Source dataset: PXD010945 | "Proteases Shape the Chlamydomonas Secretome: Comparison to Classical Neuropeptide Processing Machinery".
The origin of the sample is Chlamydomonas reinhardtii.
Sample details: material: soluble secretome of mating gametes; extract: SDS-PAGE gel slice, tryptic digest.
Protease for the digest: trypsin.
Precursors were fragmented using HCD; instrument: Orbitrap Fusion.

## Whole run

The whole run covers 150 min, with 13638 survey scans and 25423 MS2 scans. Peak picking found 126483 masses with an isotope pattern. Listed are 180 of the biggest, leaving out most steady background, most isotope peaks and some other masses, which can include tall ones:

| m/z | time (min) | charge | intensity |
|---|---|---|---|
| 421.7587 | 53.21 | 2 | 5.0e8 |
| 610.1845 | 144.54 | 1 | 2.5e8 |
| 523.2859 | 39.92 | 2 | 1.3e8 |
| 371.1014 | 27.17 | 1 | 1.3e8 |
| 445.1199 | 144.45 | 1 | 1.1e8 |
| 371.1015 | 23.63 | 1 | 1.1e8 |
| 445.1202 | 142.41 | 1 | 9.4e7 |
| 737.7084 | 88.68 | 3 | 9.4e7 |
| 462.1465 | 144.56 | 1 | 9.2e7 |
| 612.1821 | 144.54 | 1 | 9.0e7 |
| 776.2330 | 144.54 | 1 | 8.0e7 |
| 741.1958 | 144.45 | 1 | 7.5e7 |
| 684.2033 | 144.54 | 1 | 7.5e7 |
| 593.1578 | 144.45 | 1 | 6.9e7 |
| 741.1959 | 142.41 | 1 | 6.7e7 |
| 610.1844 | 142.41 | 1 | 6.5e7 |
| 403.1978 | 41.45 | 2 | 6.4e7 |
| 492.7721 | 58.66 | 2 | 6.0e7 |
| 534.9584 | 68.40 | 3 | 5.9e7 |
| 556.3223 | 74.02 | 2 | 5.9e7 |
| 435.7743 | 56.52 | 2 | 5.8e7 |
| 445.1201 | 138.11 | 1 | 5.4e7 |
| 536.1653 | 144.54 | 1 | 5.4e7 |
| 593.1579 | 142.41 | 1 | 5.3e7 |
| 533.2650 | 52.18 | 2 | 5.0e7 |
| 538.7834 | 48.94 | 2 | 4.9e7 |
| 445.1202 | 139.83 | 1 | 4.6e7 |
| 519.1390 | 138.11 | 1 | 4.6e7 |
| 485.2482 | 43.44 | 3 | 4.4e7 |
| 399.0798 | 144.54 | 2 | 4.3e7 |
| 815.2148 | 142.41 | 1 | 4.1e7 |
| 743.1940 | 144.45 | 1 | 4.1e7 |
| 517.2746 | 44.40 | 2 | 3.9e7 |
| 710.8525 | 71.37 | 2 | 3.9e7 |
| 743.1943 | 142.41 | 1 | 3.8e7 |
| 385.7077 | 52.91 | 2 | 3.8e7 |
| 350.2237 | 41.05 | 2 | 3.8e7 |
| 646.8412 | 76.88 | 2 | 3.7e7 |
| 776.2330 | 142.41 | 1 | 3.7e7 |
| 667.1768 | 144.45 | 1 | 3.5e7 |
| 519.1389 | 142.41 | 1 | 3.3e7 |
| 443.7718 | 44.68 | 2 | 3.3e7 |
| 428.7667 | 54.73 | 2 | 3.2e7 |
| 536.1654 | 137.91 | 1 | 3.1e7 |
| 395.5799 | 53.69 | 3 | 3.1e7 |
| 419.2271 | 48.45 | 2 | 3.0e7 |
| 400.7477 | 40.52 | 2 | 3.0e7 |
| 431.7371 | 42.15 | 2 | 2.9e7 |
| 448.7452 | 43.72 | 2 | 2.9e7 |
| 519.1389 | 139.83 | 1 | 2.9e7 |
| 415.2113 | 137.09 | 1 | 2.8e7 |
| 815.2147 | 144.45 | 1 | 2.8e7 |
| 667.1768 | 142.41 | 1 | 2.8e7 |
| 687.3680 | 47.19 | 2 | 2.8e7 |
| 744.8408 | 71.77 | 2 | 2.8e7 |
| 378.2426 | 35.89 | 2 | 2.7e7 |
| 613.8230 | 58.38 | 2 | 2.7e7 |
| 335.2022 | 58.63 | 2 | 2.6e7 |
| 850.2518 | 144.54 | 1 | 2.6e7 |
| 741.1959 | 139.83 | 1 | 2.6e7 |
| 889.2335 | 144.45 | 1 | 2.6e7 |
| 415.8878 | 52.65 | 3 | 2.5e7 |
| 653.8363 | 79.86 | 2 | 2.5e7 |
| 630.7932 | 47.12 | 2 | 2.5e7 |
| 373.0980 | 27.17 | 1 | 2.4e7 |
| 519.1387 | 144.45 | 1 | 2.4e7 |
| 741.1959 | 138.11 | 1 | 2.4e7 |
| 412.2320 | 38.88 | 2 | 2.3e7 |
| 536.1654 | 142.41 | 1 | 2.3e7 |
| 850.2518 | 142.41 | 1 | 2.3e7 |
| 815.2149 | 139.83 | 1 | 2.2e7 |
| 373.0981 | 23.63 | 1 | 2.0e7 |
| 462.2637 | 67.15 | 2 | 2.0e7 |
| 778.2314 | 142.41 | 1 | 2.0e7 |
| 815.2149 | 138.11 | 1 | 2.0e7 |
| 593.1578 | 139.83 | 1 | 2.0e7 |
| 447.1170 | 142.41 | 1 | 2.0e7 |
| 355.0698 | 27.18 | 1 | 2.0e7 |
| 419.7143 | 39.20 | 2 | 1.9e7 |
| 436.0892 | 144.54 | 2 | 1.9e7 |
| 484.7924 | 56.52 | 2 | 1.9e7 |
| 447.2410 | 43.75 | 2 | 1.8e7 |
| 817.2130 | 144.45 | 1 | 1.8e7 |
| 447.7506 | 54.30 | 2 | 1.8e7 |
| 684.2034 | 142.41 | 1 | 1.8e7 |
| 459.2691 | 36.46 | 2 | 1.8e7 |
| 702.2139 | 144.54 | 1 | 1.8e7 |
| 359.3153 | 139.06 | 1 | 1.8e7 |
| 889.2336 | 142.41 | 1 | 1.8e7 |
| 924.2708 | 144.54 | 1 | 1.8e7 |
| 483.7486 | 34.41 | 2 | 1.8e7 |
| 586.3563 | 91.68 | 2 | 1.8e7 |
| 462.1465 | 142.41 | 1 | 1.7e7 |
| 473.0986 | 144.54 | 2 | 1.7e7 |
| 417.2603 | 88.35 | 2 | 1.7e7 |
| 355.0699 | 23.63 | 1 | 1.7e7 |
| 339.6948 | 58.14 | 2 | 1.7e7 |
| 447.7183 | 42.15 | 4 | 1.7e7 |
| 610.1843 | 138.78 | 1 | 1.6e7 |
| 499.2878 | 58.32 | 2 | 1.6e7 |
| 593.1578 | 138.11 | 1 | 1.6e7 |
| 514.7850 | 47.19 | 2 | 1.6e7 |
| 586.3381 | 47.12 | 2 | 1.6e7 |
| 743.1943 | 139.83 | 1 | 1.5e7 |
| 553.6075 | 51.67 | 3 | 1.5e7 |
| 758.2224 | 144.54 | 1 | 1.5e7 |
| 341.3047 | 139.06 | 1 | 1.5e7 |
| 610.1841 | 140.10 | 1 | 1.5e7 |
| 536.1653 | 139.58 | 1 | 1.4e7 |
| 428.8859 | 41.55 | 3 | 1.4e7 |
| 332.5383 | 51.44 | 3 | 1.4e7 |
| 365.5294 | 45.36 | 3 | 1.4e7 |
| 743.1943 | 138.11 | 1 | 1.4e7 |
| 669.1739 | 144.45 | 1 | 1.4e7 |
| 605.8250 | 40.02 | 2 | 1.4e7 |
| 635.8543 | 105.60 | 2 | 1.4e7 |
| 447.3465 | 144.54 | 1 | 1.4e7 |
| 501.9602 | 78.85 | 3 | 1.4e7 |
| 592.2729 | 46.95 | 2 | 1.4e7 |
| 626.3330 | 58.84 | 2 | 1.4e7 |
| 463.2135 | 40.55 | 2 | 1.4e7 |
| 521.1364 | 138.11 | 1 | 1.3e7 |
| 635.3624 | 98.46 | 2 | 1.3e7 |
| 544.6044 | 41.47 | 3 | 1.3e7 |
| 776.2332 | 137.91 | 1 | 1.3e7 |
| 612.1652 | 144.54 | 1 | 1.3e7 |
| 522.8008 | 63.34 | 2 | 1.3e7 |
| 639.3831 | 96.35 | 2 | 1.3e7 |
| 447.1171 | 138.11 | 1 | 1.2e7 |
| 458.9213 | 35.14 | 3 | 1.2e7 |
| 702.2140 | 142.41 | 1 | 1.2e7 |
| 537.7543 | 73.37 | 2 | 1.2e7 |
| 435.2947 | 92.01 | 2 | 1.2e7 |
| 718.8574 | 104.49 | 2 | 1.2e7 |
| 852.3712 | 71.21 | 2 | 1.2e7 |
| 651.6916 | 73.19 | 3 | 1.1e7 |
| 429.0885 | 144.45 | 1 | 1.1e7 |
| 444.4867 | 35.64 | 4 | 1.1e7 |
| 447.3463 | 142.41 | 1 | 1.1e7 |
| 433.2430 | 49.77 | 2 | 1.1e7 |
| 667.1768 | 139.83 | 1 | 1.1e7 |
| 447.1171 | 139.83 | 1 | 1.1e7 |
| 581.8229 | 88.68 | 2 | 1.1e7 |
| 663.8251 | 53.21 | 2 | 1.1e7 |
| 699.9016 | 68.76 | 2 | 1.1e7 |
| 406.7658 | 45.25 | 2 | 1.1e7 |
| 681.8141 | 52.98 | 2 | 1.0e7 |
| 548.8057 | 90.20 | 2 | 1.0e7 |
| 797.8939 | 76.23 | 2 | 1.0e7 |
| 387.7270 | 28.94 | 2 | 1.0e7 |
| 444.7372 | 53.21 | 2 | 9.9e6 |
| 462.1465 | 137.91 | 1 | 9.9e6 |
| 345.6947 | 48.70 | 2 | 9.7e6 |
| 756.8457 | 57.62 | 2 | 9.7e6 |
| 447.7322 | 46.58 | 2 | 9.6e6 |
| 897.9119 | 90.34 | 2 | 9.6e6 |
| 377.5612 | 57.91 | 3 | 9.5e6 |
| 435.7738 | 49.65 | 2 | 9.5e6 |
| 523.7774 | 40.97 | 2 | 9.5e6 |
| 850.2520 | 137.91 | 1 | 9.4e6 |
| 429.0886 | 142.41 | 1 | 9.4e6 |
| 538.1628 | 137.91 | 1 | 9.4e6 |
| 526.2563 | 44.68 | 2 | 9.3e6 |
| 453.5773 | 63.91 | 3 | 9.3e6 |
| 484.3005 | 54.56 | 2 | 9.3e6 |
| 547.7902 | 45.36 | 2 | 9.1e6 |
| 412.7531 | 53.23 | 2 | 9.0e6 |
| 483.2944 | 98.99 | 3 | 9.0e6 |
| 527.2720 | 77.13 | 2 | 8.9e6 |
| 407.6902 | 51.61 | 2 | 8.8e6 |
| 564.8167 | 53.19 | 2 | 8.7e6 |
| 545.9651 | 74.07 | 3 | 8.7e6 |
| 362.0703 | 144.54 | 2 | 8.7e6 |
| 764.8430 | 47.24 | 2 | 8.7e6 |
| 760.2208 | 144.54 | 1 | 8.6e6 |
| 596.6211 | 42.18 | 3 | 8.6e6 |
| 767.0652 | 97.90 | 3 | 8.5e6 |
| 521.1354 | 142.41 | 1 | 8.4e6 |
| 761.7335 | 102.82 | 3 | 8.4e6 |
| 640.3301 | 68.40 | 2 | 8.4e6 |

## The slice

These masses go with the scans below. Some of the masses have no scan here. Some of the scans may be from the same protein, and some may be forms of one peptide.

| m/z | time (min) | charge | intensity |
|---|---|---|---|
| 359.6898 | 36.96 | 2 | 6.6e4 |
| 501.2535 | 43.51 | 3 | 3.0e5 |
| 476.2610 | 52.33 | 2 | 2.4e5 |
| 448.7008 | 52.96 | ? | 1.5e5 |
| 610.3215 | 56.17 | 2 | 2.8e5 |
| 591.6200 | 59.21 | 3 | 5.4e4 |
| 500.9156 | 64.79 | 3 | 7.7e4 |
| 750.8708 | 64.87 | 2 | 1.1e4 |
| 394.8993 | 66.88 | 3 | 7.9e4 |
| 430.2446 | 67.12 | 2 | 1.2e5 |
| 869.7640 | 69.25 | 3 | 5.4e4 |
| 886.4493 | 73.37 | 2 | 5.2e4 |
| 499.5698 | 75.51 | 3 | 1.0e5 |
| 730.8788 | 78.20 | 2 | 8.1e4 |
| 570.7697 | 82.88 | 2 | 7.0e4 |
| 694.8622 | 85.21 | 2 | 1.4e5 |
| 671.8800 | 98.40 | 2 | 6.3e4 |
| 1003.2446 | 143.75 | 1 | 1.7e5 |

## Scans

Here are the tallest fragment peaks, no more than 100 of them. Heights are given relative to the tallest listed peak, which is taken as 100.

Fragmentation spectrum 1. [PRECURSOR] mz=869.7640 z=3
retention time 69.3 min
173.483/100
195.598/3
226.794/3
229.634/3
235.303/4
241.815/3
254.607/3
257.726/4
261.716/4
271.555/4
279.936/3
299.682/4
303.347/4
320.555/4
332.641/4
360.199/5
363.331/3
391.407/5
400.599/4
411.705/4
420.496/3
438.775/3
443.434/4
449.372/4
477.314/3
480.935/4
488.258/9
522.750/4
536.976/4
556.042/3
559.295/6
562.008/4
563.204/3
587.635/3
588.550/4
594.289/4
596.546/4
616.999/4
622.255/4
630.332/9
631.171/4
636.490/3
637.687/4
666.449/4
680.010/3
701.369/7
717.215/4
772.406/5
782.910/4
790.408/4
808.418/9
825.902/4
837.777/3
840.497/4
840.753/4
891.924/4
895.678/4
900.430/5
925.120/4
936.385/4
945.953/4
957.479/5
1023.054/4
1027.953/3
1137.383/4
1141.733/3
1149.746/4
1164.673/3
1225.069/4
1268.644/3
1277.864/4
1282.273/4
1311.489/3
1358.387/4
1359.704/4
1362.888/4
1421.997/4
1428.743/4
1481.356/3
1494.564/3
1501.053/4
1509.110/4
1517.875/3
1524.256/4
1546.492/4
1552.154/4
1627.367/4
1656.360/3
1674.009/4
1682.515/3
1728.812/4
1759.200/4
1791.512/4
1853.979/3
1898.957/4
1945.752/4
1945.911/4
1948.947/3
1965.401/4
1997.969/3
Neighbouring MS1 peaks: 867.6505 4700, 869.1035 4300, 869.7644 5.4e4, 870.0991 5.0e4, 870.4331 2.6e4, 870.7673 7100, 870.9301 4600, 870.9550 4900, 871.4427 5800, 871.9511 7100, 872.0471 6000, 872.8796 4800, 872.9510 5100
Fragment matches:
- y4, 360.20
- y6 +GA, 488.26
- y7 +A, 559.30
- y8 +A, 630.33
- y9 +A, 701.37
- y10 +A, 772.41
- y12 +GQ, 957.48
- y21²⁺, 900.43
- b9, 808.42
- y21-NH3²⁺, 891.92
- b7-H2O, 594.29
- b9-H2O, 790.41
Peptide: GPGAVTEPVPGLGSSENTGQAAAAGAGAGR 0.90
Source protein: diphthine methyl ester synthase (CHLRE_05g233300v5, A0A2K3DRT9)

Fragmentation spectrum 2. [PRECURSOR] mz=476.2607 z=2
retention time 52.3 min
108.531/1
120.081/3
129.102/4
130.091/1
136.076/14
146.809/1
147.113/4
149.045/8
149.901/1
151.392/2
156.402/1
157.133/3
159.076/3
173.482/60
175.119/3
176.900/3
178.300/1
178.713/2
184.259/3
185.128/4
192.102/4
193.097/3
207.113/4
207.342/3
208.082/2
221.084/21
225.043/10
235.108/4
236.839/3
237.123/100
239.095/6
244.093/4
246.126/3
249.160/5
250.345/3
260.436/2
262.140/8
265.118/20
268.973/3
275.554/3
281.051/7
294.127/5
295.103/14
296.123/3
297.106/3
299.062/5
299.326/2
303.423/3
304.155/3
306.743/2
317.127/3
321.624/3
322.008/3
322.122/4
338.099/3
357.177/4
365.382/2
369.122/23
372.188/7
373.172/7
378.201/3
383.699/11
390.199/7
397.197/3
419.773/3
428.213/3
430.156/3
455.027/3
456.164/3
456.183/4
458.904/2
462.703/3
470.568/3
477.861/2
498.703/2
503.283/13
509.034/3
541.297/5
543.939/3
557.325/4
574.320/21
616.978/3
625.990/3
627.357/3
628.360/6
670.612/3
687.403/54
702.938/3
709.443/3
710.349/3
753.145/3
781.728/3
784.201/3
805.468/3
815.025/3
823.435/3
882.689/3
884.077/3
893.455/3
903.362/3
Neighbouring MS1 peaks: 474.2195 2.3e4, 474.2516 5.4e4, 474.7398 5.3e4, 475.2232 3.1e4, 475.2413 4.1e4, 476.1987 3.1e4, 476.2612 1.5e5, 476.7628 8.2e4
Fragment matches:
- y1 +K, 147.11
- y2 +D, 262.14
- y3 +Q, 390.20
- y4 +L, 503.28
- y5 +A, 574.32
- y6 +L, 687.40
- b2 +TY, 265.12
- b3 +L, 378.20
- y1-H2O, 129.10
- y3-H2O, 372.19
- y3-NH3, 373.17
- a2, 237.12
- internal LQD, 357.18
- internal ALQD, 428.21
- imm(Y), 136.08
Peptide: TYLALQDK 0.99
Source protein: Short-chain dehydrogenase/reductase (CHLRE_16g675450v5, A0A2K3CVF2)

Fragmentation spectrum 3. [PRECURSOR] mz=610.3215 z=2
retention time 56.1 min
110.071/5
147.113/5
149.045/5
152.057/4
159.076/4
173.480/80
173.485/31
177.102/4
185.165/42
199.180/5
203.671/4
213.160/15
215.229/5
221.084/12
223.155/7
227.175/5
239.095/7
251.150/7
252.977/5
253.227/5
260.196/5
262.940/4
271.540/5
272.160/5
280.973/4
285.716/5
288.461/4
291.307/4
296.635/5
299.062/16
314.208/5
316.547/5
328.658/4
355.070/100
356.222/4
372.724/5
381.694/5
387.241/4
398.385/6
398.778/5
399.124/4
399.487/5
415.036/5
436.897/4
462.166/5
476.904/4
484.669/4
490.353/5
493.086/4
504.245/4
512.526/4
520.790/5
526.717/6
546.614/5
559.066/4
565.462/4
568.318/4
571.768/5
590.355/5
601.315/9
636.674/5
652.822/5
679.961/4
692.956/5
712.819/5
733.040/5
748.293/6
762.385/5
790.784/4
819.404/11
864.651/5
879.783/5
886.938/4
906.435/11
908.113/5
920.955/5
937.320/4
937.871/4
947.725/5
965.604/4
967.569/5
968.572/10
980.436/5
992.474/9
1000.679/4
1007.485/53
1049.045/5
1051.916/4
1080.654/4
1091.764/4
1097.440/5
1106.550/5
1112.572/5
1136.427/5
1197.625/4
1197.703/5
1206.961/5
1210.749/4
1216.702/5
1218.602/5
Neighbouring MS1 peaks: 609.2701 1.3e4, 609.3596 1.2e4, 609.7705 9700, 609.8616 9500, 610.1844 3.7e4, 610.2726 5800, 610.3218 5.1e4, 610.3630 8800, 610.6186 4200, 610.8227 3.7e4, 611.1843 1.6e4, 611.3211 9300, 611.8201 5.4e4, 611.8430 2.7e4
Fragment matches:
- y1 +K, 147.11
- y2 +I, 260.20
- y6, 762.39
- y6²⁺, 381.69
- y7 +G, 819.40
- y8 +S, 906.44
- y9 +T, 1007.49
- y9²⁺, 504.25
- y10 +V, 1106.55
- b2 +LV, 213.16
- b3 +T, 314.21
- a2, 185.17
- p-H2O²⁺, 601.32
Peptide: LVTSGC[Carbamidomethyl]DNLIK 0.99
Source protein: Uncharacterized protein (CHLRE_17g715750v5, A8JD99)

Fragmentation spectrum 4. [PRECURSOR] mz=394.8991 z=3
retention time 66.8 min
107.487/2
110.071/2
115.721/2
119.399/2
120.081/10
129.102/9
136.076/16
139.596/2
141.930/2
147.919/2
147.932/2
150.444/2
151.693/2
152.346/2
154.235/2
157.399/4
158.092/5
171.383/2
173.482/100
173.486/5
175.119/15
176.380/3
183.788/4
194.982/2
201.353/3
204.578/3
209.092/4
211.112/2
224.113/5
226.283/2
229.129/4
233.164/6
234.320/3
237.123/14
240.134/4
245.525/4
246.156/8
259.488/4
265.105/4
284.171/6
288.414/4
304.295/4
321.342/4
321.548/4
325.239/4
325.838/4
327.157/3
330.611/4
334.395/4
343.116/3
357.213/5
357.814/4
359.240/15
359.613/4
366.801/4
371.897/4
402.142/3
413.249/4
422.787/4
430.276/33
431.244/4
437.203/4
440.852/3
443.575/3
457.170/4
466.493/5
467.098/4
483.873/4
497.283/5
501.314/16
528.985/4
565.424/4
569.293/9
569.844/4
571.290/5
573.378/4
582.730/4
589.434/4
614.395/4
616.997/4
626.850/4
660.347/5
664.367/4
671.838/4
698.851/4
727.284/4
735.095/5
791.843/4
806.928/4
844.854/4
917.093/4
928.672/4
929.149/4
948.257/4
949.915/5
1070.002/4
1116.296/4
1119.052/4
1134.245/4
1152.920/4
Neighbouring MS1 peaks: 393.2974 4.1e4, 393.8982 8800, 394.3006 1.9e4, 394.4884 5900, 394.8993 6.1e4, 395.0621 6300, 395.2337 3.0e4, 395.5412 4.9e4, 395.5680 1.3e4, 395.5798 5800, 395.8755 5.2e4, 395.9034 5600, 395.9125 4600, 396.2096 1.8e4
Fragment matches:
- y1 +R, 175.12
- y2 +A, 246.16
- y3 +L, 359.24
- y4 +A, 430.28
- y5 +A, 501.31
- y6 +L, 614.40
- b3 +VKE, 357.21
- b5 +PD, 569.29
- y1-NH3, 158.09
- y2-NH3, 229.13
- y4-NH3, 413.25
- b6-H2O, 664.37
Peptide: VKEPDLAALAR 0.99
Source protein: diphthine methyl ester synthase (CHLRE_05g233300v5, A0A2K3DRT9)

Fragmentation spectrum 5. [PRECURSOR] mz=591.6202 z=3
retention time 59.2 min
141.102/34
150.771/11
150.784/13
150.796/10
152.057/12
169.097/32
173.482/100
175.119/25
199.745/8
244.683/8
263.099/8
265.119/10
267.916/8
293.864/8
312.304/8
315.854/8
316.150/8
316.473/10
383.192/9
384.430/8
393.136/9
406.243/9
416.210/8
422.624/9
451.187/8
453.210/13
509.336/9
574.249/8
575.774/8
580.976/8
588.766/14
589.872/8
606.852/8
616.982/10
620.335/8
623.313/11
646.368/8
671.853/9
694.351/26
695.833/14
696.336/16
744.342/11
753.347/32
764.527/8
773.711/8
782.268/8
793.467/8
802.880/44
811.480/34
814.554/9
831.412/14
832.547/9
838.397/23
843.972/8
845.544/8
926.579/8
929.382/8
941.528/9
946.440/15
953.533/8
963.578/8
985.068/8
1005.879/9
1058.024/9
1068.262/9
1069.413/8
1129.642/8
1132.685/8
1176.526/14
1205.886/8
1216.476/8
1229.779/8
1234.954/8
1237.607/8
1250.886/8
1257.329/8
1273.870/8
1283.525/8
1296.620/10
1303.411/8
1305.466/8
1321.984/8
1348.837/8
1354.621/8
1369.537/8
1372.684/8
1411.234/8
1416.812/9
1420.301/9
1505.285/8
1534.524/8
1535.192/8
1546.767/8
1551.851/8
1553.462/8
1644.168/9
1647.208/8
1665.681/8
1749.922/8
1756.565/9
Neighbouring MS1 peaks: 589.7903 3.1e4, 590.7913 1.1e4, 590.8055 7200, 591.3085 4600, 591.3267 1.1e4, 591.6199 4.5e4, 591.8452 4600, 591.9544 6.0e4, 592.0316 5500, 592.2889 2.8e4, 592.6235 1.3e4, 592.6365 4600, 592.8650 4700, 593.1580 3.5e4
Fragment matches:
- y1 +R, 175.12
- y3 +YD, 453.21
- y5 +AV, 623.31
- y6 +A, 694.35
- y7 +H, 831.41
- y7²⁺, 416.21
- y8 +D, 946.44
- y10 +TE, 1176.53
- y10²⁺, 588.77
- y12²⁺ +TL, 695.83
- y13²⁺ +D, 753.35
- y14²⁺ +V, 802.88
- y15²⁺ +A, 838.40
- b2 +PA, 169.10
- b4 +VD, 383.19
- b11²⁺, 575.77
- y13-H2O²⁺, 744.34
- a2, 141.10
- internal VDT, 316.15
- y12²⁺ M+1, 696.34
Peptide: PAVDTLTEDHAAVYDR 0.99
Source protein: THIF-type NAD/FAD binding fold domain-containing protein (CHLRE_09g408550v5, A0A2K3DFH6)

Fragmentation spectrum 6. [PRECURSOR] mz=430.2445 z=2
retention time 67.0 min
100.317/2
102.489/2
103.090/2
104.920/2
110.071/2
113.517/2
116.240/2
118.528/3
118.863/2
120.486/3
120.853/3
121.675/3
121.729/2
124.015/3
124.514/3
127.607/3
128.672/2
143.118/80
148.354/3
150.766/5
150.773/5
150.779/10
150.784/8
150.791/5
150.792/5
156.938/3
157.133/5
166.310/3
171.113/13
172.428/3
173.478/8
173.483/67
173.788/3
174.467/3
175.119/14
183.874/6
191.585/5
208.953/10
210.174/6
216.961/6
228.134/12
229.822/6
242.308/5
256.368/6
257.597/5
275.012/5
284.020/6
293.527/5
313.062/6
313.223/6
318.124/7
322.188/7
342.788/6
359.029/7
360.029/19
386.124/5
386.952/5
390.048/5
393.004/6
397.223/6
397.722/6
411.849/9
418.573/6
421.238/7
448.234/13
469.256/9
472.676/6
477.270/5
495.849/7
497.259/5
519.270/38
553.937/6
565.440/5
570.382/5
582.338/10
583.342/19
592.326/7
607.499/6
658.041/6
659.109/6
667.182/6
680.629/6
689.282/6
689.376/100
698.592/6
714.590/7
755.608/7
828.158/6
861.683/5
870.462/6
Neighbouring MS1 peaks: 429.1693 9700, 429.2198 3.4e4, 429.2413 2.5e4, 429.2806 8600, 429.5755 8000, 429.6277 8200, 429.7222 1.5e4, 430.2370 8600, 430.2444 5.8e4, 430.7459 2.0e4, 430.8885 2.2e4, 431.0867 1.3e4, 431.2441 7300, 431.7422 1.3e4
Fragment matches:
- y1 +R, 175.12
- y3 +LC[Carbamidomethyl], 448.23
- y4 +A, 519.27
- y6 +GL, 689.38
- b2 +GI, 171.11
- b3 +G, 228.13
- y2-NH3, 318.12
- a2, 143.12
- p-H2O²⁺, 421.24
Peptide: GIGLALC[Carbamidomethyl]R 0.95
Source protein: Short-chain dehydrogenase/reductase (CHLRE_16g675450v5, A0A2K3CVF2)

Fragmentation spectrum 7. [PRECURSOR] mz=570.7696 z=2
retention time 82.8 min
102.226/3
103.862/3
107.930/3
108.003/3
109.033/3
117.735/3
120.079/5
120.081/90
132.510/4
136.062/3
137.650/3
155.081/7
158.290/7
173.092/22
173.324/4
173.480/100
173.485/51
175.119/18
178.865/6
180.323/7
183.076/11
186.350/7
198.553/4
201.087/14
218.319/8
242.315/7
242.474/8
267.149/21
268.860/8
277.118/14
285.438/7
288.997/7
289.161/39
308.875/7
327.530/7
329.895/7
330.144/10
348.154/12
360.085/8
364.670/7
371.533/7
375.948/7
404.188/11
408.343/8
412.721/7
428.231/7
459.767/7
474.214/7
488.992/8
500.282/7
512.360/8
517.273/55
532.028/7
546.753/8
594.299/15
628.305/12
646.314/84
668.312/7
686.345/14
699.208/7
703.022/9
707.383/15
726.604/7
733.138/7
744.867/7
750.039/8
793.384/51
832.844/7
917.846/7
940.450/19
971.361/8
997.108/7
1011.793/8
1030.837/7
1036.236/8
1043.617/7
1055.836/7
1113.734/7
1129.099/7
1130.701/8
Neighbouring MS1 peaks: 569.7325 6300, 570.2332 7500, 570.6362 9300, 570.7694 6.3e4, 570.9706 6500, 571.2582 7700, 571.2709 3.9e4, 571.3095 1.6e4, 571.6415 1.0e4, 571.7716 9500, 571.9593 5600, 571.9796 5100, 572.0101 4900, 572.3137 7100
Fragment matches:
- y1 +R, 175.12
- y2 +N, 289.16
- y3 +D, 404.19
- y4 +L, 517.27
- y5 +E, 646.31
- y6 +F, 793.38
- y7 +F, 940.45
- b2 +EA, 201.09
- b3 +F, 348.15
- y5-H2O, 628.31
- b2-H2O, 183.08
- b3-H2O, 330.14
- a2, 173.09
- internal FE, 277.12
- imm(F), 120.08
Peptide: EAFFELDNR 0.99
Source protein: protein-serine/threonine phosphatase (CHLRE_16g672397v5, A0A2K3CTY6)

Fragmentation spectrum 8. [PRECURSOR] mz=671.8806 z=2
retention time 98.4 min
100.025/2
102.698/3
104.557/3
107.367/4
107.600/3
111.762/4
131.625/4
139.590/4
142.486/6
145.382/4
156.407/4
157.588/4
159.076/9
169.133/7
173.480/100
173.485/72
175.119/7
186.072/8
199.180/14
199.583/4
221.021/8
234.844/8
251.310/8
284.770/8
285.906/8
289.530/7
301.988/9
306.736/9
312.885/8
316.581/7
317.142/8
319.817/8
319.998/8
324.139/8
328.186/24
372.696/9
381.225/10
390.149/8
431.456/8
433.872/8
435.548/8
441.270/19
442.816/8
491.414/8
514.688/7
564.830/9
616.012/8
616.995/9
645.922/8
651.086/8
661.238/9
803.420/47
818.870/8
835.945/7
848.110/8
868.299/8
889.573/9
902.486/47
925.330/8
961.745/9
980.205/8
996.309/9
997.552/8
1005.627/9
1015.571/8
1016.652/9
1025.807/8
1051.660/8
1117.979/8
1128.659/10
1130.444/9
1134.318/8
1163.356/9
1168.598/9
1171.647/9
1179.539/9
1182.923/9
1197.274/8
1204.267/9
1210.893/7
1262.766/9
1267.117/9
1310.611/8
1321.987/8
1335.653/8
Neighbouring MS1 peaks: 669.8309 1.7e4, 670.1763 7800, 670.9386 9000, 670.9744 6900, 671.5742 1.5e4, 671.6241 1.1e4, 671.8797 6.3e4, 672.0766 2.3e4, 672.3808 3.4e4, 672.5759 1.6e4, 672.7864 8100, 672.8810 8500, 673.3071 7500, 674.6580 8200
Fragment matches:
- y1 +R, 175.12
- y7, 803.42
- y8 +V, 902.49
- y9 +L, 1015.57
- y10 +L, 1128.66
- y10²⁺, 564.83
- b3 +VDL, 328.19
- b4 +L, 441.27
Peptide: VDLLVC[Carbamidomethyl]NAGILR 0.90
Source protein: Short-chain dehydrogenase/reductase (CHLRE_16g675450v5, A0A2K3CVF2)

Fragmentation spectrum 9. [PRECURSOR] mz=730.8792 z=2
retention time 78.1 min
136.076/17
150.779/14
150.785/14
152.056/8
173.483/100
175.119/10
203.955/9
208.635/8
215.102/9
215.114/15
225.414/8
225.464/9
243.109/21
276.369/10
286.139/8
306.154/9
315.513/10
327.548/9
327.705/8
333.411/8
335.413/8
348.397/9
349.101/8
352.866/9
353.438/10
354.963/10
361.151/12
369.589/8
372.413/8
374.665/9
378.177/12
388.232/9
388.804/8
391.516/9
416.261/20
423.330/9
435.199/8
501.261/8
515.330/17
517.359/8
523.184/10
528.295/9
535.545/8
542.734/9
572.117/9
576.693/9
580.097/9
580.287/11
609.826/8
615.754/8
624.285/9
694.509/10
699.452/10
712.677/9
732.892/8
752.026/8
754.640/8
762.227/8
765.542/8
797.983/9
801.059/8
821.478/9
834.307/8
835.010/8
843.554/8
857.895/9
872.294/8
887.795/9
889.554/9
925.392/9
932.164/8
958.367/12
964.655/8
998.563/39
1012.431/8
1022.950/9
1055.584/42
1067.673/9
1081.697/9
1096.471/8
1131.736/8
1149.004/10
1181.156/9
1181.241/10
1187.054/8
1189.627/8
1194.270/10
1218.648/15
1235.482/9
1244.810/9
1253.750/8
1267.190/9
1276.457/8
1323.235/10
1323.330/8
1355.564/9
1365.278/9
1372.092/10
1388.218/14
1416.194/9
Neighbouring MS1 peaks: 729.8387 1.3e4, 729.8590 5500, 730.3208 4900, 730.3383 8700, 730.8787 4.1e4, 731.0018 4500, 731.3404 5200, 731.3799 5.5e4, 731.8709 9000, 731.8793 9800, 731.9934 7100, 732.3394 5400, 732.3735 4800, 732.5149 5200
Fragment matches:
- y1 +R, 175.12
- y4 +GIA, 416.26
- y5 +V, 515.33
- y7 +LA, 699.45
- y10 +PDS, 998.56
- y11 +G, 1055.58
- y11²⁺, 528.30
- y12 +Y, 1218.65
- y12²⁺, 609.83
- b4, 243.11
- a4, 215.11
- imm(Y), 136.08
Peptide: GGGAYGPDSLAVGIAR 0.90
Source protein: diphthine methyl ester synthase (CHLRE_05g233300v5, A0A2K3DRT9)

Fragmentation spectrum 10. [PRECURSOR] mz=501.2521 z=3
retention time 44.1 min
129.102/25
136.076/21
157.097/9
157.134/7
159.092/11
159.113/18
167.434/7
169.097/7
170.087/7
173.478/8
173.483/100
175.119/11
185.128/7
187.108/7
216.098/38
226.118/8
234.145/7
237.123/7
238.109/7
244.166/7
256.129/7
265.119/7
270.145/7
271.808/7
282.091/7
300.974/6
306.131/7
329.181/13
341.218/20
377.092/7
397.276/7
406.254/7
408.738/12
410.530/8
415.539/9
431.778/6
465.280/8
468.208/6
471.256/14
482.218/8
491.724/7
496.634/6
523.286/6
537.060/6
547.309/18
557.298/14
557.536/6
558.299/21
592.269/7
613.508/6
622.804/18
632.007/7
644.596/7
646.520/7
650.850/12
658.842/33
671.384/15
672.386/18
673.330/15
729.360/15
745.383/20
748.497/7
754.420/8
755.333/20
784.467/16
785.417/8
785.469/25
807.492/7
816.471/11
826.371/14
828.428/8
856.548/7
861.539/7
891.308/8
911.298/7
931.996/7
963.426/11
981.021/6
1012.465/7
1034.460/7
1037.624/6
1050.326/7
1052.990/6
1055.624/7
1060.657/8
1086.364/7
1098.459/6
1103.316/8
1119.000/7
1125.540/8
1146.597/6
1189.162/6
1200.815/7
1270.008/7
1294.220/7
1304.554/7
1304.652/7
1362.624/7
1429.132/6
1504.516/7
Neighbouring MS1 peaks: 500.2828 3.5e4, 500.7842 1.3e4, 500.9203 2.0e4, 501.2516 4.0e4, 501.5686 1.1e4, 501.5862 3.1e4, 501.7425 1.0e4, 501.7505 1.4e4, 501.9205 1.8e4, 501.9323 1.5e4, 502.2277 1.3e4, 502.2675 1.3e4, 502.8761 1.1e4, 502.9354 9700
Fragment matches:
- y1 +R, 175.12
- y5, 592.27
- y6 +Y, 755.33
- y7 +A, 826.37
- y8 +H, 963.43
- y8²⁺, 482.22
- y11²⁺ +PAI, 622.80
- y11³⁺, 415.54
- y12²⁺ +T, 673.33
- b2 +GV, 157.10
- a2, 129.10
- imm(Y), 136.08
Peptide: GVTPAIHAYSESNR 0.90
Source protein: Glutamyl-tRNA(Gln) amidotransferase subunit C, chloroplastic/mitochondrial (GATC, A0A2K3DGR2)

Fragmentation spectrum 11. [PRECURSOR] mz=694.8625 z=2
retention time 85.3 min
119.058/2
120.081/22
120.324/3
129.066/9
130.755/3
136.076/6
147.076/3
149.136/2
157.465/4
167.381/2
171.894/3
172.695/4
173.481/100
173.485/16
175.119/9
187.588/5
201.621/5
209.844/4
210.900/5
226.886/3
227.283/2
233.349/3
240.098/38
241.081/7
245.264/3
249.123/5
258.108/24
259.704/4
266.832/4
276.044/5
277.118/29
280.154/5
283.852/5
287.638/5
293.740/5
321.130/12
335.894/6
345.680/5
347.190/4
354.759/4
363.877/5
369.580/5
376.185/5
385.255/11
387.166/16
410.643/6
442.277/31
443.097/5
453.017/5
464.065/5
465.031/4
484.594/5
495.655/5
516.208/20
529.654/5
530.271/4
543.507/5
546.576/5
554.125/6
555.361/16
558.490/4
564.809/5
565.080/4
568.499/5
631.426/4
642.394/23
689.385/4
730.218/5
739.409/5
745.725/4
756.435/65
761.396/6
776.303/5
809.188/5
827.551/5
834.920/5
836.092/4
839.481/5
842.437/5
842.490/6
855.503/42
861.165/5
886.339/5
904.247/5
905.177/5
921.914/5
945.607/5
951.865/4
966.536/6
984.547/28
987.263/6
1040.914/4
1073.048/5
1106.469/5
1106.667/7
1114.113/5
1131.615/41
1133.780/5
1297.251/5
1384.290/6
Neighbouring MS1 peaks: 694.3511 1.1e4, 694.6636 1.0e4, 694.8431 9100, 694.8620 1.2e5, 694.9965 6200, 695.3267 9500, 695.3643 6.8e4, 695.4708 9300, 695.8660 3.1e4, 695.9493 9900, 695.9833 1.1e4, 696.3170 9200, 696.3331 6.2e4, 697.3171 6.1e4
Fragment matches:
- y1 +R, 175.12
- y3 +PL, 385.26
- y4 +G, 442.28
- y5 +L, 555.36
- y6 +S, 642.39
- y7 +N, 756.44
- y8 +V, 855.50
- y9 +E, 984.55
- y10 +F, 1131.62
- b2 +EQ, 258.11
- y7-NH3, 739.41
- y9-H2O, 966.54
- b2-H2O, 240.10
- b2-NH3, 241.08
- b3-H2O, 387.17
- b4-H2O, 516.21
- internal FE-CO, 249.12
- internal FE, 277.12
- internal FEV, 376.19
- imm(F), 120.08
Peptide: EQFEVNSLGPLR 0.99
Source protein: Short-chain dehydrogenase/reductase (CHLRE_16g675450v5, A0A2K3CVF2)

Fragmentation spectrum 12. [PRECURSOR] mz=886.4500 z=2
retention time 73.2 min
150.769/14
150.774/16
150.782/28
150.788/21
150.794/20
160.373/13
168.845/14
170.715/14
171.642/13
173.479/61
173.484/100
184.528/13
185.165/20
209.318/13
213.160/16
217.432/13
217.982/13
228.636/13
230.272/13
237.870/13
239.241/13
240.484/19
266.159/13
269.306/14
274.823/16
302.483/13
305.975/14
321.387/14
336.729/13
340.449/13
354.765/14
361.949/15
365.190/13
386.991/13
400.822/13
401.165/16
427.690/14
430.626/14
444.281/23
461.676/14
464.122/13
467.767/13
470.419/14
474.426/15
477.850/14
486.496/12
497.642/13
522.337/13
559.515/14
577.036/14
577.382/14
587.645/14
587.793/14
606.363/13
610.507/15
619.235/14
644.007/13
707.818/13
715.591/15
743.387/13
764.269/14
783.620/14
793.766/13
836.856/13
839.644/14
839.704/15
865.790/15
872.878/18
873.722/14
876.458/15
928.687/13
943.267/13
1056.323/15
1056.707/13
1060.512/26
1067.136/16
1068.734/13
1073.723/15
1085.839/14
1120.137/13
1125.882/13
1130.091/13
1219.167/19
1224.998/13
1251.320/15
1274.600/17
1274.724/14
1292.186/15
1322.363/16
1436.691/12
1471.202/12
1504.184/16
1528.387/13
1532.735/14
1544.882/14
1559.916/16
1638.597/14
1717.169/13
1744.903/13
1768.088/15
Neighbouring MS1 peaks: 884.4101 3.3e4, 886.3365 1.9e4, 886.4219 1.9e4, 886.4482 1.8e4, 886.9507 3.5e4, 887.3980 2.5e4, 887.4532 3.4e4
Fragment matches:
- y4, 444.28
- y11, 1060.51
- y13 +DV, 1274.60
- b2 +IV, 213.16
- a2, 185.17
Peptide: IVEGVDVGVDGGC[Carbamidomethyl]APLSK 0.60; else something else 0.40
Source protein: Short-chain dehydrogenase/reductase (CHLRE_16g675450v5, A0A2K3CVF2), if the peptide is right

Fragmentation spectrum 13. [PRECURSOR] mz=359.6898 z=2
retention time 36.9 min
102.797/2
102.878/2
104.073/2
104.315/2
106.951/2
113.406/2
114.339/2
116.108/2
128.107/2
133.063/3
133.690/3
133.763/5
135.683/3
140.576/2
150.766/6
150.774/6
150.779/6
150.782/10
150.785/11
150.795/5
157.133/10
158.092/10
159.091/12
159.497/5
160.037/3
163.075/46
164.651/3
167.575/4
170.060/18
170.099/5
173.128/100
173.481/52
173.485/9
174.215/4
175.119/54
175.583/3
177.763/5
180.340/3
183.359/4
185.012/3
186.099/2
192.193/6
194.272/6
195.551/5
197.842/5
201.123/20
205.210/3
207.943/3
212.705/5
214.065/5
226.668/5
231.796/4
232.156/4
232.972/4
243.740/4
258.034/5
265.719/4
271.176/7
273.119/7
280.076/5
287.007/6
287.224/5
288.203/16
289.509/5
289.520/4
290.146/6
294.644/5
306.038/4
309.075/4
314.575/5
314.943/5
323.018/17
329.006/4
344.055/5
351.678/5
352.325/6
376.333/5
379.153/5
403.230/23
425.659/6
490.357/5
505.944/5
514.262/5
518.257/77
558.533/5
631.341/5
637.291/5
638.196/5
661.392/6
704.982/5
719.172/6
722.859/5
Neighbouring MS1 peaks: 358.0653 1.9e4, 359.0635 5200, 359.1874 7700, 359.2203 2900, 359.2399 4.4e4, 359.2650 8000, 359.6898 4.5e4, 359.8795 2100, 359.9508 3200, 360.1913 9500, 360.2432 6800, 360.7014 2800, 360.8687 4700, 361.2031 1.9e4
Fragment matches:
- y5, 518.26
- y6 +L, 631.34
- b2 +SL, 201.12
- a2, 173.13
Peptide: SLADANK 0.55; else something else 0.45
Source protein: Uncharacterized protein (CHLRE_14g611400v5, A8JAJ4), if the peptide is right

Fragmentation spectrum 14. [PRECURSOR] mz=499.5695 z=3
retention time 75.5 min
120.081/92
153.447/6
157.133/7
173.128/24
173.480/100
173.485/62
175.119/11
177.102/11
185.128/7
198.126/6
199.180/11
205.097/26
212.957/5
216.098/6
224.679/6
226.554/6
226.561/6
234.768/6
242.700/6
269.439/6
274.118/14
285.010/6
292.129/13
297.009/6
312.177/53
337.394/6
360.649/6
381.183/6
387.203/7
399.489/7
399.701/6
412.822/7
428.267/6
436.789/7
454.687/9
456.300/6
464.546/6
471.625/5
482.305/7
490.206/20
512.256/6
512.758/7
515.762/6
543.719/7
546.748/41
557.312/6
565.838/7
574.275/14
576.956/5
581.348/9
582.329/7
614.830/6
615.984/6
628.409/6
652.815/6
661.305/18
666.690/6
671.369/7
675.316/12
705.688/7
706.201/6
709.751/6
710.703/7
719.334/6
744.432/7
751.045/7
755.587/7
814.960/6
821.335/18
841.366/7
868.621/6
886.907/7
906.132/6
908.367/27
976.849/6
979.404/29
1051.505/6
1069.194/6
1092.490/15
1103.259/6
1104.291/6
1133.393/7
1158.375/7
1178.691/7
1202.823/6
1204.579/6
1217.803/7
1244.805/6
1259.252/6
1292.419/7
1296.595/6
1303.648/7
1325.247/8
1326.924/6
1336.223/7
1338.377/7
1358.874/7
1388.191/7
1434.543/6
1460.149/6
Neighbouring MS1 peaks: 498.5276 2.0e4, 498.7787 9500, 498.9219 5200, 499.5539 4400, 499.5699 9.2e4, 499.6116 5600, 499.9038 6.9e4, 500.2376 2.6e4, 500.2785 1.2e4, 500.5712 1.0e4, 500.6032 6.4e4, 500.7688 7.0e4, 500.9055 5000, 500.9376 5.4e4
Fragment matches:
- y1 +R, 175.12
- y2 +H, 312.18
- y4 +FD, 574.28
- y5 +S, 661.31
- y6 +C[Carbamidomethyl], 821.34
- y7 +S, 908.37
- y7²⁺, 454.69
- y8 +A, 979.40
- y8²⁺, 490.21
- y9 +L, 1092.49
- y9²⁺, 546.75
- y12²⁺ +GSI, 675.32
- b2 +FG, 205.10
- b3 +S, 292.13
- b3-H2O, 274.12
- b4-H2O, 387.20
- a2, 177.10
- imm(F), 120.08
Peptide: FGSILASC[Carbamidomethyl]SFDHR 0.99
Source protein: Uncharacterized protein (CHLRE_17g715750v5, A8JD99)

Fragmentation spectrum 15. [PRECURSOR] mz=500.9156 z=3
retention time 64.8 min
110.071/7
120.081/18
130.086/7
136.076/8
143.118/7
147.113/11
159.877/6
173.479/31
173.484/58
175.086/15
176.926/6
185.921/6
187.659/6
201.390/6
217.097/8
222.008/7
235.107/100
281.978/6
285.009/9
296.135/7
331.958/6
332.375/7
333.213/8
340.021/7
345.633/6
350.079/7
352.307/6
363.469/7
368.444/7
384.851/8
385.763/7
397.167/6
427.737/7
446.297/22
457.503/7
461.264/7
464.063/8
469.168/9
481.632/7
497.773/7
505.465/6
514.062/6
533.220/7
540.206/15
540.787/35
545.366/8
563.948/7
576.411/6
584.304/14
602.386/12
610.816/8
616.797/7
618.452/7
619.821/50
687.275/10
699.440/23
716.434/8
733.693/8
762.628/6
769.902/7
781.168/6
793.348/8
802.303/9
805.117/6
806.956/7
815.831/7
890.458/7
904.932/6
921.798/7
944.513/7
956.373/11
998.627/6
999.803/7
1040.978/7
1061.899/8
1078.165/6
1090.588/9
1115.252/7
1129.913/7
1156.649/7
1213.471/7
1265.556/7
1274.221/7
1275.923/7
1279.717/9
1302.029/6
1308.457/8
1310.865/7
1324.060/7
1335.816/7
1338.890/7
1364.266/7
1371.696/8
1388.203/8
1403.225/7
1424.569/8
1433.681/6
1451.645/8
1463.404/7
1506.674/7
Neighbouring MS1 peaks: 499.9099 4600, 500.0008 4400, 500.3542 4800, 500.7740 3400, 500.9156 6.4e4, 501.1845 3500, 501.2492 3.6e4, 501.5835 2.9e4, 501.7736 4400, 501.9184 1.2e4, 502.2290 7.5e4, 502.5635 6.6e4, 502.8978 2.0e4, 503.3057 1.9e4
Fragment matches:
- y1 +K, 147.11
- y3 +SV, 333.21
- y4 +L, 446.30
- y5 +V, 545.37
- y6 +G, 602.39
- y7 +P, 699.44
- y10²⁺ +HED, 540.79
- y11²⁺ +S, 584.30
- y12²⁺ +A, 619.82
- b6, 687.28
- b7 +D, 802.30
- b9 +PG, 956.37
- y1-NH3, 130.09
- y12-H2O²⁺, 610.82
- a2, 235.11
- internal ASH, 296.14
- internal SHED, 469.17
- imm(H), 110.07
- imm(F), 120.08
Peptide: DFASHEDPGVLSVK 0.99
Source protein: Transaldolase (CHLRE_01g032650v5, A0A2K3E6V1)

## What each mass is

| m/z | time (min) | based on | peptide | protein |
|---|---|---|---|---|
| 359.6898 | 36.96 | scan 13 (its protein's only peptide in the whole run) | SLADANK (uncertain) | Uncharacterized protein (A8JAJ4), if the peptide is right (rests on one peptide) |
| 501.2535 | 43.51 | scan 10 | GVTPAIHAYSESNR | GATC |
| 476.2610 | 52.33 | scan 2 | TYLALQDK | Short-chain dehydrogenase/reductase (A0A2K3CVF2) |
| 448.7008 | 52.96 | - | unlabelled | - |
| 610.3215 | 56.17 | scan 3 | LVTSGC[Carbamidomethyl]DNLIK | Uncharacterized protein (A8JD99) |
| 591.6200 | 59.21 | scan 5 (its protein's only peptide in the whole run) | PAVDTLTEDHAAVYDR | THIF-type NAD/FAD binding fold domain-containing protein (A0A2K3DFH6) (rests on one peptide) |
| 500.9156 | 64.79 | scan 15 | DFASHEDPGVLSVK | Transaldolase (A0A2K3E6V1) |
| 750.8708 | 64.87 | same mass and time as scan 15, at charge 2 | DFASHEDPGVLSVK | Transaldolase (A0A2K3E6V1) |
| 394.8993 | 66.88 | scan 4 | VKEPDLAALAR | diphthine methyl ester synthase (A0A2K3DRT9) |
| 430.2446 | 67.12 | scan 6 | GIGLALC[Carbamidomethyl]R | Short-chain dehydrogenase/reductase (A0A2K3CVF2) |
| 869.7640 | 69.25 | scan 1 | GPGAVTEPVPGLGSSENTGQAAAAGAGAGR | diphthine methyl ester synthase (A0A2K3DRT9) |
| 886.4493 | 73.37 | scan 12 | IVEGVDVGVDGGC[Carbamidomethyl]APLSK (uncertain) | Short-chain dehydrogenase/reductase (A0A2K3CVF2), if the peptide is right |
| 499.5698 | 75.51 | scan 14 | FGSILASC[Carbamidomethyl]SFDHR | Uncharacterized protein (A8JD99) |
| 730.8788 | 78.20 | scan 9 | GGGAYGPDSLAVGIAR | diphthine methyl ester synthase (A0A2K3DRT9) |
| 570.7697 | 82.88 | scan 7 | EAFFELDNR | protein-serine/threonine phosphatase (A0A2K3CTY6) |
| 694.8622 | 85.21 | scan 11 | EQFEVNSLGPLR | Short-chain dehydrogenase/reductase (A0A2K3CVF2) |
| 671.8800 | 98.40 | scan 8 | VDLLVC[Carbamidomethyl]NAGILR | Short-chain dehydrogenase/reductase (A0A2K3CVF2) |
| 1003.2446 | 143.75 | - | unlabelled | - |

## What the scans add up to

- Scans 1, 4 and 9: 3 peptides of diphthine methyl ester synthase (CHLRE_05g233300v5, A0A2K3DRT9). These scans cover residues 168-178, 206-221 and 271-300 of its 300 residues.
- Scans 2, 6, 8 and 11: 4 peptides of Short-chain dehydrogenase/reductase (CHLRE_16g675450v5, A0A2K3CVF2). These scans cover residues 13-20, 69-80 and 94-113 of its 241 residues. Scan 12 may belong here too.
- Scans 3 and 14: 2 peptides of Uncharacterized protein (CHLRE_17g715750v5, A8JD99). These scans cover residues 68-80 and 182-192 of its 299 residues.